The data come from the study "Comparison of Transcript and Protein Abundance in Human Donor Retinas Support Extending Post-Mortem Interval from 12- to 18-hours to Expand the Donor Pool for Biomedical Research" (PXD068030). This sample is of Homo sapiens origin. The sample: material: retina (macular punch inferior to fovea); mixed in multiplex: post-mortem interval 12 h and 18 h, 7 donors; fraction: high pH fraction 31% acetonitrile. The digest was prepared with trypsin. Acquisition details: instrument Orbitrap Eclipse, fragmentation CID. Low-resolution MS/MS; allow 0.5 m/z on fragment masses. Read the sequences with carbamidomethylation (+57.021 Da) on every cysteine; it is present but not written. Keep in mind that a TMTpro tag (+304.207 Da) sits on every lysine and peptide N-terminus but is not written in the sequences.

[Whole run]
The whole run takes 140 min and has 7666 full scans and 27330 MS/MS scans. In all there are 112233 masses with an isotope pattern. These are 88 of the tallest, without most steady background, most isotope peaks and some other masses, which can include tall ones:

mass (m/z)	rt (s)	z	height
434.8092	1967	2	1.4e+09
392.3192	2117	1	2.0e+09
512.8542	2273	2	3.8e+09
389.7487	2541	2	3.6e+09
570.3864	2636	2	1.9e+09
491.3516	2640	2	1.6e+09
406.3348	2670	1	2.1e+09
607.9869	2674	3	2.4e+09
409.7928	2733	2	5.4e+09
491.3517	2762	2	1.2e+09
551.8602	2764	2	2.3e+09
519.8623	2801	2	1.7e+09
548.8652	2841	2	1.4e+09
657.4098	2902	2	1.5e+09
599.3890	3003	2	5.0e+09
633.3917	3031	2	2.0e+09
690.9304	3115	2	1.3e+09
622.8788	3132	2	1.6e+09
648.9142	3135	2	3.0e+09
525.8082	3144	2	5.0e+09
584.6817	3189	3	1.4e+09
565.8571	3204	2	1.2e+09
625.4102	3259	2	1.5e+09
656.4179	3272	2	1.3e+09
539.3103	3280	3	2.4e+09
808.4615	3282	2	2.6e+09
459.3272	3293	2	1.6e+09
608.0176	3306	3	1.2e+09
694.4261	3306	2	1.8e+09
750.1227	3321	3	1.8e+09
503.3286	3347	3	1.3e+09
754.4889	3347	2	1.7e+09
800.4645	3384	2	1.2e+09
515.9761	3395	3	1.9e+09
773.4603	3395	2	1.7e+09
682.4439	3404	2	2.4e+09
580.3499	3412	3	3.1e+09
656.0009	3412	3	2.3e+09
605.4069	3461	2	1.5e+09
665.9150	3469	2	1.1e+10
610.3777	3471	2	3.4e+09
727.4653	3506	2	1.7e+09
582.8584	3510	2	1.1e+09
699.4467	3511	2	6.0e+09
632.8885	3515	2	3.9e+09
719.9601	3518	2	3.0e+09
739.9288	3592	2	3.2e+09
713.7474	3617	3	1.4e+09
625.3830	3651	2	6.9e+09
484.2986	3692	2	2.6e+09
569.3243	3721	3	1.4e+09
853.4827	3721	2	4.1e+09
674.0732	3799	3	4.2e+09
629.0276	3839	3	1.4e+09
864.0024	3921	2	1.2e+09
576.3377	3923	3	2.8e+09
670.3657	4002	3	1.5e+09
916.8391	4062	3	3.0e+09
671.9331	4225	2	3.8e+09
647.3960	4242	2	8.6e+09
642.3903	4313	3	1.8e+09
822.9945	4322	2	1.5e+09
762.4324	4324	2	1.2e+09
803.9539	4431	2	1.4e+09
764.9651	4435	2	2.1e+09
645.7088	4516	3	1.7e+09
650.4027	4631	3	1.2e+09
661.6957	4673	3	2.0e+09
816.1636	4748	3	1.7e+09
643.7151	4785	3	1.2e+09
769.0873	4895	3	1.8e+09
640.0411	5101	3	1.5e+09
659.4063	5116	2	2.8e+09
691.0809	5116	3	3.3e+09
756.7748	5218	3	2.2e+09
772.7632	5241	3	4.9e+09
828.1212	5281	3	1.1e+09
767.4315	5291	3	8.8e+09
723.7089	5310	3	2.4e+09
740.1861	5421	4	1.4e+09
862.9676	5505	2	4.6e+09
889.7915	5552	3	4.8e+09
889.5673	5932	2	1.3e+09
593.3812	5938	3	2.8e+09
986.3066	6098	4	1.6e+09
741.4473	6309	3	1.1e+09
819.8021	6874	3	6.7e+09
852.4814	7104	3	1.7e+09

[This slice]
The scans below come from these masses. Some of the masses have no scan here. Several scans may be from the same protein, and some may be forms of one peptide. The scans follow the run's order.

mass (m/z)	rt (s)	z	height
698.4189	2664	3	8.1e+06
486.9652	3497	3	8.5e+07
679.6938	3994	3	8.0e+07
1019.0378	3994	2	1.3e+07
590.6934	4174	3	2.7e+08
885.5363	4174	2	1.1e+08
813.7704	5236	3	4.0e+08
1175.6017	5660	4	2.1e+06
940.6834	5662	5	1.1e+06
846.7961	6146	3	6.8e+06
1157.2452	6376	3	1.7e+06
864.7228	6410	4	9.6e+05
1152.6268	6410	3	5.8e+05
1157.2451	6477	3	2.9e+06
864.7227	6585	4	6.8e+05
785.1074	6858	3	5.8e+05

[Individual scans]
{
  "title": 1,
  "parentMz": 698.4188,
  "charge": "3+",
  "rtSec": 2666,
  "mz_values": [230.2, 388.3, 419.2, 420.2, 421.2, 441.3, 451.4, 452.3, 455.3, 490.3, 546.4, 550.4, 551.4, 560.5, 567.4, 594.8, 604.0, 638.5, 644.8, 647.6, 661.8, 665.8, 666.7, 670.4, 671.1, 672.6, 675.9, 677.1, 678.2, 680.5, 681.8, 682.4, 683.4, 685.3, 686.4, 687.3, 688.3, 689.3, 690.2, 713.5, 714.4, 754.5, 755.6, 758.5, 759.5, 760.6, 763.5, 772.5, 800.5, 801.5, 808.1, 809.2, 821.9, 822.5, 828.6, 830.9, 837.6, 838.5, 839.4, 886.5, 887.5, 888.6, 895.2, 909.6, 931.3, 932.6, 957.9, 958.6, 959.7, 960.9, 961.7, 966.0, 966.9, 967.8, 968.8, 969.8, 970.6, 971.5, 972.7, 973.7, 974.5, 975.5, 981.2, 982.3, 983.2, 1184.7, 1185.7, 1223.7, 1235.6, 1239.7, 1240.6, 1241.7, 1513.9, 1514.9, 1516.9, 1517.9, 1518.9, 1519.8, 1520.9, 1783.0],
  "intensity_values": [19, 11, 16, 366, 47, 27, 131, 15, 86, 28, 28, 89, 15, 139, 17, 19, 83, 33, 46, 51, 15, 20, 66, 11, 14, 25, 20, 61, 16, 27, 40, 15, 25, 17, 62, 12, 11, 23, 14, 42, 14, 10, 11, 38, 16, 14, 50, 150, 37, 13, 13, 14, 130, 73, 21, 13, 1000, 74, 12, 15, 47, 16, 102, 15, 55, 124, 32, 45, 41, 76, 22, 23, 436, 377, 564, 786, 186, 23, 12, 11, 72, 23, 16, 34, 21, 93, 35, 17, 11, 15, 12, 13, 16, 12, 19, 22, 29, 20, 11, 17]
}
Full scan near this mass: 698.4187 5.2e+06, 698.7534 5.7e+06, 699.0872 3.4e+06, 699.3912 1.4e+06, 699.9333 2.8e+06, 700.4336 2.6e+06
Candidates, best first:
1. N[Deamidated]GKPISSSYVK (prob. 98%)
Ion assignments: 837.6: y10(2+); 420.2: b1; 772.5: b9(2+); 560.5: b5(2+); 451.4: y1; 821.9: b10(2+); 1184.7: y8; 550.4: y2; 455.3: b3(2+); 604.0: b6(2+); 974.5: y6; 647.6: b7(2+); 763.5: b9-H2O(2+); 887.5: y5; 421.2: b1 isotope; 713.5: y3; 800.5: y4; 1185.7: y8 isotope; 638.5: b7-H2O(2+); 975.5: y6 isotope; 828.6: y10-H2O(2+); 888.6: y5 isotope; 452.3: y1 isotope; 551.4: y2 isotope; 714.4: y3 isotope; 801.5: y4 isotope

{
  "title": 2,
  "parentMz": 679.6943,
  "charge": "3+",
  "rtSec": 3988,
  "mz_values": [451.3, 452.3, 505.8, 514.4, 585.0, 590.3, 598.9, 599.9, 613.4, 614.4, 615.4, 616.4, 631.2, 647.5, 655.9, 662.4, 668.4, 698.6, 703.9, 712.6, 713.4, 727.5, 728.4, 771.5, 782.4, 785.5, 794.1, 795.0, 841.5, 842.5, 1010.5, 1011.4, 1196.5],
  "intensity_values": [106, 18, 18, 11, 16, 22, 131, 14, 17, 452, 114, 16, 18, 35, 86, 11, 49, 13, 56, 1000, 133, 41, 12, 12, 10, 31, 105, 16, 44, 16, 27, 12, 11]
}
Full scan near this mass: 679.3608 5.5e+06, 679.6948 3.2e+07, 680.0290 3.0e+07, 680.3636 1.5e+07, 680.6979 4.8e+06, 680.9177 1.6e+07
Candidates, best first:
1. GGSFENNWNIYK (prob. 99%)
Ion assignments: 712.6: b10(2+); 614.4: y2; 598.9: b8(2+); 615.4: y2 isotope; 451.3: y1; 794.1: b11(2+); 655.9: b9(2+); 841.5: y4; 727.5: y3; 1010.5: b7; 452.3: y1 isotope; 842.5: y4 isotope; 728.4: y3 isotope; 1011.4: b7 isotope; 782.4: b5

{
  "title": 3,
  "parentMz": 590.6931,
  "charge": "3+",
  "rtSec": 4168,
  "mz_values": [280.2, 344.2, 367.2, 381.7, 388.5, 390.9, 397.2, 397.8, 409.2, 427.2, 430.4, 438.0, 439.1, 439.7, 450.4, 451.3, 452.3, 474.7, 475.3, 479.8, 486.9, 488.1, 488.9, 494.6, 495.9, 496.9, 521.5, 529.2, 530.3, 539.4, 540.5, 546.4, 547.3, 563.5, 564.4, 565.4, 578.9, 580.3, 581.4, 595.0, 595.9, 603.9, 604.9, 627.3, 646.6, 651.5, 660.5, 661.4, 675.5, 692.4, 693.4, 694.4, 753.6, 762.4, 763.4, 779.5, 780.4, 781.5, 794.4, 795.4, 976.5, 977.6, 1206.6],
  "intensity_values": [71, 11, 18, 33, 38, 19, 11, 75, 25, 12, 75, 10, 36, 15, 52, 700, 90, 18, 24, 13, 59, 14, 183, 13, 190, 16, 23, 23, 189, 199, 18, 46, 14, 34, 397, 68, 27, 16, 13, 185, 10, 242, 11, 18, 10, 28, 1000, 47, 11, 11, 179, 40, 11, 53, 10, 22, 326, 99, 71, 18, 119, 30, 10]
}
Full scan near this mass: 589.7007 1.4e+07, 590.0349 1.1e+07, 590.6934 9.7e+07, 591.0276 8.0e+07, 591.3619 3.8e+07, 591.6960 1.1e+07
Candidates, best first:
1. AVAFSPVTELK (prob. 99%)
Ion assignments: 660.5: b10(2+); 451.3: y1; 564.4: y2; 780.4: b5; 603.9: b9(2+) or y8-H2O(2+); 539.4: y7(2+) or b8(2+); 495.9: y6(2+); 530.3: b8-H2O(2+) or y7-H2O(2+); 595.0: b9-H2O(2+); 488.9: b7(2+); 693.4: y3 or b4; 976.5: b7; 781.5: b5 isotope; 452.3: y1 isotope; 397.8: y4(2+); 430.4: b6-H2O(2+); 794.4: y4; 565.4: y2 isotope; 486.9: y6-H2O(2+); 762.4: b5-H2O; 381.7: b5-H2O(2+); 977.6: b7 isotope; 651.5: b10-H2O(2+); 475.3: b2; 795.4: y4 isotope; 763.4: b5-H2O isotope

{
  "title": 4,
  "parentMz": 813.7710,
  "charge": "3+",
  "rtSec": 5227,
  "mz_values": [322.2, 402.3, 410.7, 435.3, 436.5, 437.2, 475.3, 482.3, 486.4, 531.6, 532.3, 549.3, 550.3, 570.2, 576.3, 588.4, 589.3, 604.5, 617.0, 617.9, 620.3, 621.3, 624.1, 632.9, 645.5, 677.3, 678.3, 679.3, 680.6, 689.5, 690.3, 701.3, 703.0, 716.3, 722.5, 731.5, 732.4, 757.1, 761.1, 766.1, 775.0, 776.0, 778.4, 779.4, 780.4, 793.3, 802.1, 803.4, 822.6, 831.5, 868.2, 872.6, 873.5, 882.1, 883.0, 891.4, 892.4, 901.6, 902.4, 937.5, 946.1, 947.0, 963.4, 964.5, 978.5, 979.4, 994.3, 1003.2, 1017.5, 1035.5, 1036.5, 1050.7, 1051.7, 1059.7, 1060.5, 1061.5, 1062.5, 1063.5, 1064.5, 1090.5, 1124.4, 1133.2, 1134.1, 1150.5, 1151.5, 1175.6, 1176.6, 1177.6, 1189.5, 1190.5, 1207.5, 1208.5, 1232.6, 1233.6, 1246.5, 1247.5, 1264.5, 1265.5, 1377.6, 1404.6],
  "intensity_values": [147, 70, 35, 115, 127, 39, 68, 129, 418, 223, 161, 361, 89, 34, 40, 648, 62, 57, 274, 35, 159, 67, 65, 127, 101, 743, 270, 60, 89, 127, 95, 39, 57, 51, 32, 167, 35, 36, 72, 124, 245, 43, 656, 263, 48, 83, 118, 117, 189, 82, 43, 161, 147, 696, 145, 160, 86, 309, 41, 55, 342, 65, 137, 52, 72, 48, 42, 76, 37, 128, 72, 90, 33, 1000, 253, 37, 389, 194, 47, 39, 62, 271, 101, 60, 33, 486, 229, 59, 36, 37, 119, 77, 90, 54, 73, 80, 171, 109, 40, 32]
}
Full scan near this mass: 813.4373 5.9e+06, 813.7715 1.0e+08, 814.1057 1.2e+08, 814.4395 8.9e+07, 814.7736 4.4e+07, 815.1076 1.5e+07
Candidates, best first:
1. GITNLCVIGGDGSLTGANLFR (prob. 50%)
2. GITNLCVIGGDGSLTGANIFR (prob. 50%)
Ion assignments under the best match: 1059.7: b19(2+); 677.3: y6; 882.1: b15(2+); 778.4: y7; 588.4: b8(2+); 1175.6: b8; 1062.5: b7; 549.3: y4; 946.1: b17(2+); 901.6: b16-H2O(2+); 617.0: b9(2+); 1133.2: b20(2+); 678.3: y6 isotope; 779.4: y7 isotope; 775.0: b13(2+); 1176.6: b8 isotope; 1063.5: b7 isotope; 822.6: b14-H2O(2+); 1264.5: y13; 731.5: b12(2+); 891.4: y8; 620.3: y5; 322.2: y2; 963.4: b6; 482.3: b6(2+); 1035.5: y10; 632.9: y13(2+); 689.5: y14(2+); 766.1: b13-H2O(2+); 1207.5: y12; 803.4: b5; 435.3: y3; 1265.5: y13 isotope; 645.5: b10(2+); 1232.6: b9; 1050.7: b19-H2O(2+); 550.3: y4 isotope; 892.4: y8 isotope; 831.5: b14(2+); 1247.5: y13-NH3; 1208.5: y12 isotope; 1246.5: y13-H2O; 1036.5: y10 isotope; 978.5: y9; 475.3: b2; 621.3: y5 isotope; 1150.5: y11; 604.5: y12(2+); 703.0: b11(2+); 1233.6: b9 isotope; 964.5: b6 isotope; 979.4: y9 isotope; 1377.6: y14; 576.3: b3; 1017.5: y10-H2O; 1190.5: y12-NH3; 1189.5: y12-H2O; 1151.5: y11 isotope; 1404.6: b11

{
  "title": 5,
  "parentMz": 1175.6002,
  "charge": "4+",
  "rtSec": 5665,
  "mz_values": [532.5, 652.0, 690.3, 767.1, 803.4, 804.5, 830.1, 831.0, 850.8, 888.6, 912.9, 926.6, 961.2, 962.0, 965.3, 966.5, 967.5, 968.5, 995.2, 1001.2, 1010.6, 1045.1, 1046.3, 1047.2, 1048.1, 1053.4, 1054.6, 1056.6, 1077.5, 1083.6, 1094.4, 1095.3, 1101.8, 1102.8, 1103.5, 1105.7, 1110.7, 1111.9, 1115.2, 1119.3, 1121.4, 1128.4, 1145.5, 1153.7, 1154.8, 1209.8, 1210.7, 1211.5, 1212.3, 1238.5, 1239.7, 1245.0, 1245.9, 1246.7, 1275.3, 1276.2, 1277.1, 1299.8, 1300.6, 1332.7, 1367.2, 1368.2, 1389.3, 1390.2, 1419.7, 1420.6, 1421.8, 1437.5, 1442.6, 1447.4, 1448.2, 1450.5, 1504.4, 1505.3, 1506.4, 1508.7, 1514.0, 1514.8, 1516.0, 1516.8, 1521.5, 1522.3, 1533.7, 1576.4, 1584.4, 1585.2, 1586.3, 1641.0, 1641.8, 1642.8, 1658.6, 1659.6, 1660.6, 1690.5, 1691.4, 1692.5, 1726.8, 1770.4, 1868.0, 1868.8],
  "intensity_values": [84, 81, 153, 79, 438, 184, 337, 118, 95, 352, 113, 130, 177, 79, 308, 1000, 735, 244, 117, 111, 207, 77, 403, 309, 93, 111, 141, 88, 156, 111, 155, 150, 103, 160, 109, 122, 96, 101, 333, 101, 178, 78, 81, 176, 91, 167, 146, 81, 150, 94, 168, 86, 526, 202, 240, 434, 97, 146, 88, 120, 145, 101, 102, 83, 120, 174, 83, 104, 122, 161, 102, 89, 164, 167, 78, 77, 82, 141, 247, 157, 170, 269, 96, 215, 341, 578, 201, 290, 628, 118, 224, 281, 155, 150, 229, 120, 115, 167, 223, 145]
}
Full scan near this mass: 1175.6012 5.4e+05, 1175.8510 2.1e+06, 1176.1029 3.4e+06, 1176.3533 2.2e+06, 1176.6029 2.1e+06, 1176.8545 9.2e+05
Candidates, best first:
1. ALSGGLYPVSAVLCDDDIMLTIKPGEHGSTYGGNPLGCR (prob. 99%)
Ion assignments: 966.5: b7; 967.5: b7 isotope; 803.4: b6; 1046.3: y17(2+); 888.6: y22(3+); 1584.4: y26(2+); 830.1: y16(2+) or y8; 1641.0: y27(2+); 1659.6: y16 isotope; 1275.3: y21(2+); 1658.6: y16; 804.5: b6 isotope; 1521.5: b23(2+); 1209.8: y20(2+); 1504.4: y25(2+) or y14; 1094.4: y10; 690.3: b5; 1690.5: y28(2+); 1299.8: y33(3+); 1514.8: b13-H2O; 926.6: y23(3+); 1419.7: b12; 1389.3: y23(2+); 1238.5: y12; 1056.6: y26(3+); 767.1: b13(2+)

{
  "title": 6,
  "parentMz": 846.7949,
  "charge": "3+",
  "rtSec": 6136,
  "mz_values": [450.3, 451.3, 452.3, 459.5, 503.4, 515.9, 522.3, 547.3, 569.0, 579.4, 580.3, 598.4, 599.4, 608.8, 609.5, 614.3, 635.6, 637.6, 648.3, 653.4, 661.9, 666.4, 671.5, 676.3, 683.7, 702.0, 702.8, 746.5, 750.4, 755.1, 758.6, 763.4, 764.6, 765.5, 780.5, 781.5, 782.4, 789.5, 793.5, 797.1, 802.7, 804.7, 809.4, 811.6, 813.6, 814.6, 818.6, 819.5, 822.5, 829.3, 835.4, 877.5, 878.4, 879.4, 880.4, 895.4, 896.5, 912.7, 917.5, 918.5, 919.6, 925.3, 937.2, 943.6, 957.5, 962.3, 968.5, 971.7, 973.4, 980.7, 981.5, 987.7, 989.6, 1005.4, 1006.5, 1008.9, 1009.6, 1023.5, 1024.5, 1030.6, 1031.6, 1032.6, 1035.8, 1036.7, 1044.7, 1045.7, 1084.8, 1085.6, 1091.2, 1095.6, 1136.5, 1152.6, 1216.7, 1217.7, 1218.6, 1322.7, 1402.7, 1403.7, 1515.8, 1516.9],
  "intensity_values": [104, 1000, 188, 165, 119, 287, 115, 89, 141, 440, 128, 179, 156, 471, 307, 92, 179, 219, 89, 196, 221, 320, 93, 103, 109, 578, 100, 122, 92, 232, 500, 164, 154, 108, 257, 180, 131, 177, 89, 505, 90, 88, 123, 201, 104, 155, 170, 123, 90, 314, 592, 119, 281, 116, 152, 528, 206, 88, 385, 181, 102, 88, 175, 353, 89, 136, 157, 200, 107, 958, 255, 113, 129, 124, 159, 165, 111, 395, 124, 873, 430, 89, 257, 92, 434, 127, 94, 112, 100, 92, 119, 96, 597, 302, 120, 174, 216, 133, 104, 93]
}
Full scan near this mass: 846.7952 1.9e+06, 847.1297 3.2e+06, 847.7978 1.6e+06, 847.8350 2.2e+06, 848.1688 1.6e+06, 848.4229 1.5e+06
Candidates, best first:
1. LEELGALWGELQDNSQK (prob. 99%)
Ion assignments: 451.3: y1; 980.7: b15(2+); 1030.6: b7; 1216.7: b8; 702.0: b10(2+); 895.4: y5; 758.6: b11(2+); 608.8: b8(2+); 579.4: y2; 1044.7: b16(2+); 1031.6: b7 isotope; 1023.5: y6; 917.5: b6; 666.4: y3; 1217.7: b8 isotope; 878.4: y5-NH3; 780.5: y4; 755.1: y10(2+); 661.9: y9(2+); 637.6: b9(2+); 1402.7: b10; 896.5: y5 isotope; 811.6: y11(2+); 452.3: y1 isotope; 918.5: b6 isotope; 789.5: b4; 937.2: b14(2+); 1322.7: y9; 763.4: y4-NH3; 1006.5: y6-NH3; 1403.7: b10 isotope; 580.3: y2 isotope; 1024.5: y6 isotope; 1136.5: y7; 877.5: y5-H2O; 879.4: y5-NH3 isotope; 1515.8: b11; 813.6: b12-H2O(2+); 676.3: b3; 1516.9: b11 isotope; 822.5: b12(2+); 547.3: b2

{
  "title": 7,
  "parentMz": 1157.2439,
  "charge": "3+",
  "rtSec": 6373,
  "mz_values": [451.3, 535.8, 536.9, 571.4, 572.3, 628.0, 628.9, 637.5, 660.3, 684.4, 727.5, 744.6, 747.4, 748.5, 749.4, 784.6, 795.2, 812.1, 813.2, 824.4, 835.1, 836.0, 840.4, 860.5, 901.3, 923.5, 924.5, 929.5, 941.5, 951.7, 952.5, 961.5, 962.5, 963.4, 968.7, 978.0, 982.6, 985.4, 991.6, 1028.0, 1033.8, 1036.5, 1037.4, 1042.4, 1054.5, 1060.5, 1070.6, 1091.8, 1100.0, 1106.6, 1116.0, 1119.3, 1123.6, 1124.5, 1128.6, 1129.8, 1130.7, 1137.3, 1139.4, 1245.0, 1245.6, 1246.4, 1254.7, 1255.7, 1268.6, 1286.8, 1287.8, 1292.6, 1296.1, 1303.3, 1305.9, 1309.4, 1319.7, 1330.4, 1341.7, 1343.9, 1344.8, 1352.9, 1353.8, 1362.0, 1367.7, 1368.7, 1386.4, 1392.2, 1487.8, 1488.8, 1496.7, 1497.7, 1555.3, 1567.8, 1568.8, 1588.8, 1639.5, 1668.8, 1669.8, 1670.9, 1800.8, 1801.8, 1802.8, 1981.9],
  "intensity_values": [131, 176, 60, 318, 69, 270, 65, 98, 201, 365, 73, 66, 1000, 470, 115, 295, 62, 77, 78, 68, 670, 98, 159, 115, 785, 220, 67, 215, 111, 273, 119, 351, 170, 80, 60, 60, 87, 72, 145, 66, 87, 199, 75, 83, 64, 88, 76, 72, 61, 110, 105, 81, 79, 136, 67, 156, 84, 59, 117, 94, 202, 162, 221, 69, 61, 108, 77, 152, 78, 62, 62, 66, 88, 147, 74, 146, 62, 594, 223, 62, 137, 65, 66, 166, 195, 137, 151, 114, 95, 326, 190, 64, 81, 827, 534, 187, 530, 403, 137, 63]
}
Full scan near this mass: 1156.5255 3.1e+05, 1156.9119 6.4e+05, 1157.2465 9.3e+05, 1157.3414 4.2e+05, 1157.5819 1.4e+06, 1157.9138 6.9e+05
Candidates, best first:
1. MGMEAVM[Oxidation]ALLEATPDTPACVVTLSGNQSVR via the M+1 peak (prob. 75%)
2. M[Oxidation]GMEAVMALLEATPDTPACVVTLSGNQSVR via the M+1 peak (prob. 10%)
3. MGM[Oxidation]EAVMALLEATPDTPACVVTLSGNQSVR via the M+1 peak (prob. 10%)
Ion assignments under the best match: 747.4: y7; 1668.8: b13; 901.3: y17(2+); 835.1: b13(2+); 1352.9: b23-H2O(2+); 1669.8: b13 isotope; 1800.8: y17; 748.5: y7 isotope; 1801.8: y17 isotope; 684.4: b10(2+); 961.5: y9; 1567.8: b12; 571.4: b8(2+); 784.6: b12(2+); 951.7: y18(2+); 628.0: b9(2+); 1254.7: b9 or b21(2+); 923.5: b6; 1245.6: b21-H2O(2+); 660.3: y6; 1487.8: y14; 1568.8: b12 isotope; 535.8: b7(2+); 962.5: y9 isotope; 1496.7: b11; 991.6: b16(2+); 1367.7: b10; 860.5: y8; 1497.7: b11 isotope; 1060.5: y10; 1319.7: y12; 982.6: b16-H2O(2+); 1123.6: b8-H2O; 1296.1: b22-H2O(2+); 1070.6: b7; 824.4: b5; 924.5: b6 isotope; 744.6: y14(2+); 1368.7: b10 isotope; 1588.8: y15; 1981.9: b16; 795.2: y15(2+); 978.0: y19-H2O(2+)

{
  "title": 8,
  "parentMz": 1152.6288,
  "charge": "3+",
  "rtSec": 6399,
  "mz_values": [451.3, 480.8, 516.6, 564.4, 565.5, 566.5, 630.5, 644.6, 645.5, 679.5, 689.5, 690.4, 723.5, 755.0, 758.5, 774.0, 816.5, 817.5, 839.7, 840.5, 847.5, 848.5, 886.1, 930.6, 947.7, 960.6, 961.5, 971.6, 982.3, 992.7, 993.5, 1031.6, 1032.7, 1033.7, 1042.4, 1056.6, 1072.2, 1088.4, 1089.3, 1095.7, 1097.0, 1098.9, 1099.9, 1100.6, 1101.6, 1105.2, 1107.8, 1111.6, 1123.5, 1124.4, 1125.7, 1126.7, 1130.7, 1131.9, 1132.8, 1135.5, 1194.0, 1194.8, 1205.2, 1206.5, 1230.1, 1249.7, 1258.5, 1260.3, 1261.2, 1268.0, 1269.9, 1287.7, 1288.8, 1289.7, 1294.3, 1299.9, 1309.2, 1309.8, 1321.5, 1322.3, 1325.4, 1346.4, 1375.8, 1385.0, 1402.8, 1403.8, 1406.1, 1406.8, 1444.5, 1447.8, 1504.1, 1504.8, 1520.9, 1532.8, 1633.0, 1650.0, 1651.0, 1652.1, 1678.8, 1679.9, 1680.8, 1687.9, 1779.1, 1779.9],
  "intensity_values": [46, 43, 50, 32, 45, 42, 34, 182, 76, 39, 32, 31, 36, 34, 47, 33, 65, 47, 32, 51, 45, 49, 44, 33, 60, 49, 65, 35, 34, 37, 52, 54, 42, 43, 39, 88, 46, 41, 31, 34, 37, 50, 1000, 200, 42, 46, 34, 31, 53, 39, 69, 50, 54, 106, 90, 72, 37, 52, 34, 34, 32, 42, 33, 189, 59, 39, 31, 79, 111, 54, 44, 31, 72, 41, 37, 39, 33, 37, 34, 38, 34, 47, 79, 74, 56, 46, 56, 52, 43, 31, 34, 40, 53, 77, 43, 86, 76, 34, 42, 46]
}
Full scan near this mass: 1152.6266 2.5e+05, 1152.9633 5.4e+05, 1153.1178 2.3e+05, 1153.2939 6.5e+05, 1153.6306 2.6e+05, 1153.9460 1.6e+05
Candidates, best first:
1. LATVTGIAVGADAAYVFEDPFNIHDLK (prob. 99%)
Ion assignments: 1099.9: y16(2+); 644.6: y8(2+); 1287.7: y8; 816.5: y4; 1130.7: b9; 1031.6: b8; 960.6: b7; 451.3: y1; 847.5: b6; 1032.7: b8 isotope; 679.5: y3; 1402.8: y9; 564.4: y2; 689.5: b4

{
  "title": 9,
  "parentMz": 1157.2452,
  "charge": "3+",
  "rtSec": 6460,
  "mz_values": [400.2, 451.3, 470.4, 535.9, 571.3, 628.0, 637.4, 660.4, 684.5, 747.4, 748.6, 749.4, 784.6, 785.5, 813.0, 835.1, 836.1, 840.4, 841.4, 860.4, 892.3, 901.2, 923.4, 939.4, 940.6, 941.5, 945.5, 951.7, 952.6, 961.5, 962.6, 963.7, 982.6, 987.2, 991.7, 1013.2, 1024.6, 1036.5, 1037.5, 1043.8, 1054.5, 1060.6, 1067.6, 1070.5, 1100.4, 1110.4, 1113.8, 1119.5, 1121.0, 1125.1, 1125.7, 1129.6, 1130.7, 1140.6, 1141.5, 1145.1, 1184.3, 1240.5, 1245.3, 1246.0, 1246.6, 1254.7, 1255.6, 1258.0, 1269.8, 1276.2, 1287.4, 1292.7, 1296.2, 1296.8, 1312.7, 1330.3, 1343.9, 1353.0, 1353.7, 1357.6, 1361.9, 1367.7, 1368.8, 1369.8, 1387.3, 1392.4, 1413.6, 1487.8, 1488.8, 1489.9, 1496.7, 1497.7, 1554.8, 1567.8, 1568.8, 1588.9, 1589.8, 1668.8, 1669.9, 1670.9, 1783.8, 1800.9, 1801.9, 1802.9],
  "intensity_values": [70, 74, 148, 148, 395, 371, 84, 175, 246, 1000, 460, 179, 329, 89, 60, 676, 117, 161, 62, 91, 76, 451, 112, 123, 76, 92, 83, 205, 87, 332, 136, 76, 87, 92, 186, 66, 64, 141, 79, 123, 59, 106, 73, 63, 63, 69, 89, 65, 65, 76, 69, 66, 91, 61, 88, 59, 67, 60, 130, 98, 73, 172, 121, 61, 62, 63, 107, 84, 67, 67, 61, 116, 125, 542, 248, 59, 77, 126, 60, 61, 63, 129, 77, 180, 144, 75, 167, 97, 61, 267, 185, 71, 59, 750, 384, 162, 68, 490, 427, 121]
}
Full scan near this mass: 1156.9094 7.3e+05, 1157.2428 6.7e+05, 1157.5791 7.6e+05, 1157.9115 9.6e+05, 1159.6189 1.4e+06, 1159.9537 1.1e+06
Candidates, best first:
1. M[Oxidation]GMEAVMALLEATPDTPACVVTLSGNQSVR via the M+1 peak (prob. 65%)
2. MGM[Oxidation]EAVMALLEATPDTPACVVTLSGNQSVR via the M+1 peak (prob. 35%)
Ion assignments under the best match: 747.4: y7; 1668.8: b13; 835.1: b13(2+); 1353.0: b23-H2O(2+); 1800.9: y17; 901.2: y17(2+); 1801.9: y17 isotope; 571.3: b8(2+); 1669.9: b13 isotope; 628.0: b9(2+); 961.5: y9; 784.6: b12(2+); 1567.8: b12; 684.5: b10(2+); 951.7: y18(2+); 991.7: b16(2+); 1568.8: b12 isotope; 1487.8: y14; 660.4: y6; 1254.7: b9; 1496.7: b11; 840.4: b5; 470.4: b6(2+); 535.9: b7(2+); 1488.8: y14 isotope; 962.6: y9 isotope; 1367.7: b10; 939.4: b6; 1255.6: b9 isotope; 1060.6: y10; 1497.7: b11 isotope; 987.2: y19(2+); 860.4: y8; 1141.5: b8; 982.6: b16-H2O(2+); 940.6: b6 isotope; 1588.9: y15; 1783.8: y17-NH3; 1296.2: b22-H2O(2+); 1070.5: b7; 841.4: b5 isotope; 1554.8: b27(2+); 1368.8: b10 isotope; 1589.8: y15 isotope

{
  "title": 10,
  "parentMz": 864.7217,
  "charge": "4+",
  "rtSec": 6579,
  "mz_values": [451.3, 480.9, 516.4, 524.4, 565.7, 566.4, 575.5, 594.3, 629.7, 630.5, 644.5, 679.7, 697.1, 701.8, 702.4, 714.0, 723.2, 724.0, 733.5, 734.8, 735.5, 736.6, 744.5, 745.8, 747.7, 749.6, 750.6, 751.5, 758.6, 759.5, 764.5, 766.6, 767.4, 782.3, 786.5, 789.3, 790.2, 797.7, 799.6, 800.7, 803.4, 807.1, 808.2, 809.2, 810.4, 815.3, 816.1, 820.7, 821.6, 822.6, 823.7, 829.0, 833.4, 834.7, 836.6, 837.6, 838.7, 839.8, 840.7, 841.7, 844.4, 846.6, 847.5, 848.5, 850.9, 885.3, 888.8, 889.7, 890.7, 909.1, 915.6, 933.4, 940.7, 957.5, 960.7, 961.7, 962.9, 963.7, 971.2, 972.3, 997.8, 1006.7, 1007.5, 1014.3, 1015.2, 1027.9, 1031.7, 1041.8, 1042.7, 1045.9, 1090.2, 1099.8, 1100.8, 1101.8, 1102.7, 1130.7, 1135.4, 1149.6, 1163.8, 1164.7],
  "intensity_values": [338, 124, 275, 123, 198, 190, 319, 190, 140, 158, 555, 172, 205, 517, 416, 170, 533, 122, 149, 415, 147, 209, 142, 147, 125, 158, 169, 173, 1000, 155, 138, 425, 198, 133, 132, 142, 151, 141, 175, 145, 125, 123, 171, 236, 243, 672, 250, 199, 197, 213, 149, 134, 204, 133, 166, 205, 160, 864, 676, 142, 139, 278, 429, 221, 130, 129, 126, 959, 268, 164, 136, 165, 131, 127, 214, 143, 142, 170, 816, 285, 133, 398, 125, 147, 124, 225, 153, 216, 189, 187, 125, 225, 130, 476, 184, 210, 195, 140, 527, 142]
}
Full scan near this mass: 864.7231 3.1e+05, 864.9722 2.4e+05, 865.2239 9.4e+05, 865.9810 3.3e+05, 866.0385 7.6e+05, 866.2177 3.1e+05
The same neutral mass as scan 8, at another charge, but 3 min later. The peaks in common include scan 8's b6, b7, b8, b9, y1, y8(2+) and y16(2+).
Candidates, best first:
1. LATVTGIAVGADAAYVFEDPFNIHDLK (prob. 99%)
Ion assignments: 758.6: b14(2+); 889.7: b16(2+) or y22(3+); 839.8: b15(2+) or y11(2+); 971.2: y13(2+); 644.5: y8(2+); 723.2: b13(2+); 1163.8: y18(2+); 847.5: b6; 766.6: y10(2+); 1006.7: y14(2+); 451.3: y1; 1099.8: y16(2+); 848.5: b6 isotope; 960.7: b7; 1130.7: b9; 1031.7: b8; 961.7: b7 isotope

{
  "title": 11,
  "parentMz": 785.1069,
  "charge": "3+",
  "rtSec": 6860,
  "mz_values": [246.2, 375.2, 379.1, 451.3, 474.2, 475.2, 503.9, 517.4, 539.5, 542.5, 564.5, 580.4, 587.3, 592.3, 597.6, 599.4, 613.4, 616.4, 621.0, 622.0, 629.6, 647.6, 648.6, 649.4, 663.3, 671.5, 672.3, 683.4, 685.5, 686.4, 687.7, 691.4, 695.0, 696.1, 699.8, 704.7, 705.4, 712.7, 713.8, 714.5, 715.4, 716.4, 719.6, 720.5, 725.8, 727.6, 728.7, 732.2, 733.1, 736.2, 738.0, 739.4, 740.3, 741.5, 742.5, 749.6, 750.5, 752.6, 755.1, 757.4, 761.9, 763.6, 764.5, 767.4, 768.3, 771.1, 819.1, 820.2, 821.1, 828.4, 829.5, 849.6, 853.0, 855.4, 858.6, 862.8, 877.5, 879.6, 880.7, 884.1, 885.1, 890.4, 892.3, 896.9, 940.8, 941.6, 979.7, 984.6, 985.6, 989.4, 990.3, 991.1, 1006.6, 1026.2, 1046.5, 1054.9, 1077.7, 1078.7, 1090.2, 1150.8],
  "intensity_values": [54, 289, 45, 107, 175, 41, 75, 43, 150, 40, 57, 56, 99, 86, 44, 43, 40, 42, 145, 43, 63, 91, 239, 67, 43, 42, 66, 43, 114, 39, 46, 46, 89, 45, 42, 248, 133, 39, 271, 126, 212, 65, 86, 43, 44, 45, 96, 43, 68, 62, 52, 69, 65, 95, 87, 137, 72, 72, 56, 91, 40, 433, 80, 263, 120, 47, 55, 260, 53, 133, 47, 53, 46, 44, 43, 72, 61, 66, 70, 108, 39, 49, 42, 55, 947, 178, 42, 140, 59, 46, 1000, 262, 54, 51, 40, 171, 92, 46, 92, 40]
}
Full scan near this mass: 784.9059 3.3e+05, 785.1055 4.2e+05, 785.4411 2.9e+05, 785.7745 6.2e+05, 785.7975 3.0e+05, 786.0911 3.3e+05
Candidates, best first:
1. LVVGGFEAYEGVLQLVEAR (prob. 90%)
Ion assignments: 990.3: b16(2+); 940.8: b15(2+); 763.6: b12(2+); 375.2: y3; 713.8: b11(2+); 820.2: b13(2+); 715.4: y6; 474.2: y4; 1054.9: b17(2+); 539.5: b8(2+); 621.0: b9(2+); 984.6: y9; 828.4: y7; 685.5: b10(2+); 884.1: b14(2+); 587.3: y5; 1077.7: b8; 1090.2: b18(2+); 716.4: y6 isotope; 877.5: b6; 985.6: y9 isotope; 246.2: y2; 1006.6: b7; 829.5: y7 isotope; 1078.7: b8 isotope; 517.4: b2; 616.4: b3; 475.2: y4 isotope

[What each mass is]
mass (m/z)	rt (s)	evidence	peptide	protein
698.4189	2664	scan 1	N[Deamidated]GKPISSSYVK	PFKL
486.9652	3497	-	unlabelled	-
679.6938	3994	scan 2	GGSFENNWNIYK	PFKL
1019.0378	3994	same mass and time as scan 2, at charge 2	GGSFENNWNIYK	PFKL
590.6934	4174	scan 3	AVAFSPVTELK	PFKL
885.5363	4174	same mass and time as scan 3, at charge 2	AVAFSPVTELK	PFKL
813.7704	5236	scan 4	GITNLCVIGGDGSLTGANLFR (I or L uncertain)	PFKL (or a close relative)
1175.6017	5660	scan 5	ALSGGLYPVSAVLCDDDIMLTIKPGEHGSTYGGNPLGCR	OAT
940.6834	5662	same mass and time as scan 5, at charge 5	ALSGGLYPVSAVLCDDDIMLTIKPGEHGSTYGGNPLGCR	OAT
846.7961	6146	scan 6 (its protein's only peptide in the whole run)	LEELGALWGELQDNSQK	SPTBN5 (rests on one peptide)
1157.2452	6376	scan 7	MGMEAVM[Oxidation]ALLEATPDTPACVVTLSGNQSVR via the M+1 peak (site uncertain)	PFKL
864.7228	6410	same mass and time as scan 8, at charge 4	LATVTGIAVGADAAYVFEDPFNIHDLK	PFKL
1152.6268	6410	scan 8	LATVTGIAVGADAAYVFEDPFNIHDLK	PFKL
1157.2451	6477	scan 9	M[Oxidation]GMEAVMALLEATPDTPACVVTLSGNQSVR via the M+1 peak (site uncertain)	PFKL
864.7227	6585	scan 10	LATVTGIAVGADAAYVFEDPFNIHDLK	PFKL
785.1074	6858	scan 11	LVVGGFEAYEGVLQLVEAR	PFKL

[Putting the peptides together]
- Scans 1, 2, 3, 4, 7, 8, 9, 10 and 11: 7 peptides of ATP-dependent 6-phosphofructokinase, liver type (PFKL, P17858). These scans cover residues 109-129, 270-280, 316-345, 375-386, 493-511, 579-605 and 716-726 of its 780 residues. 1 of the peptides could also come from a close relative.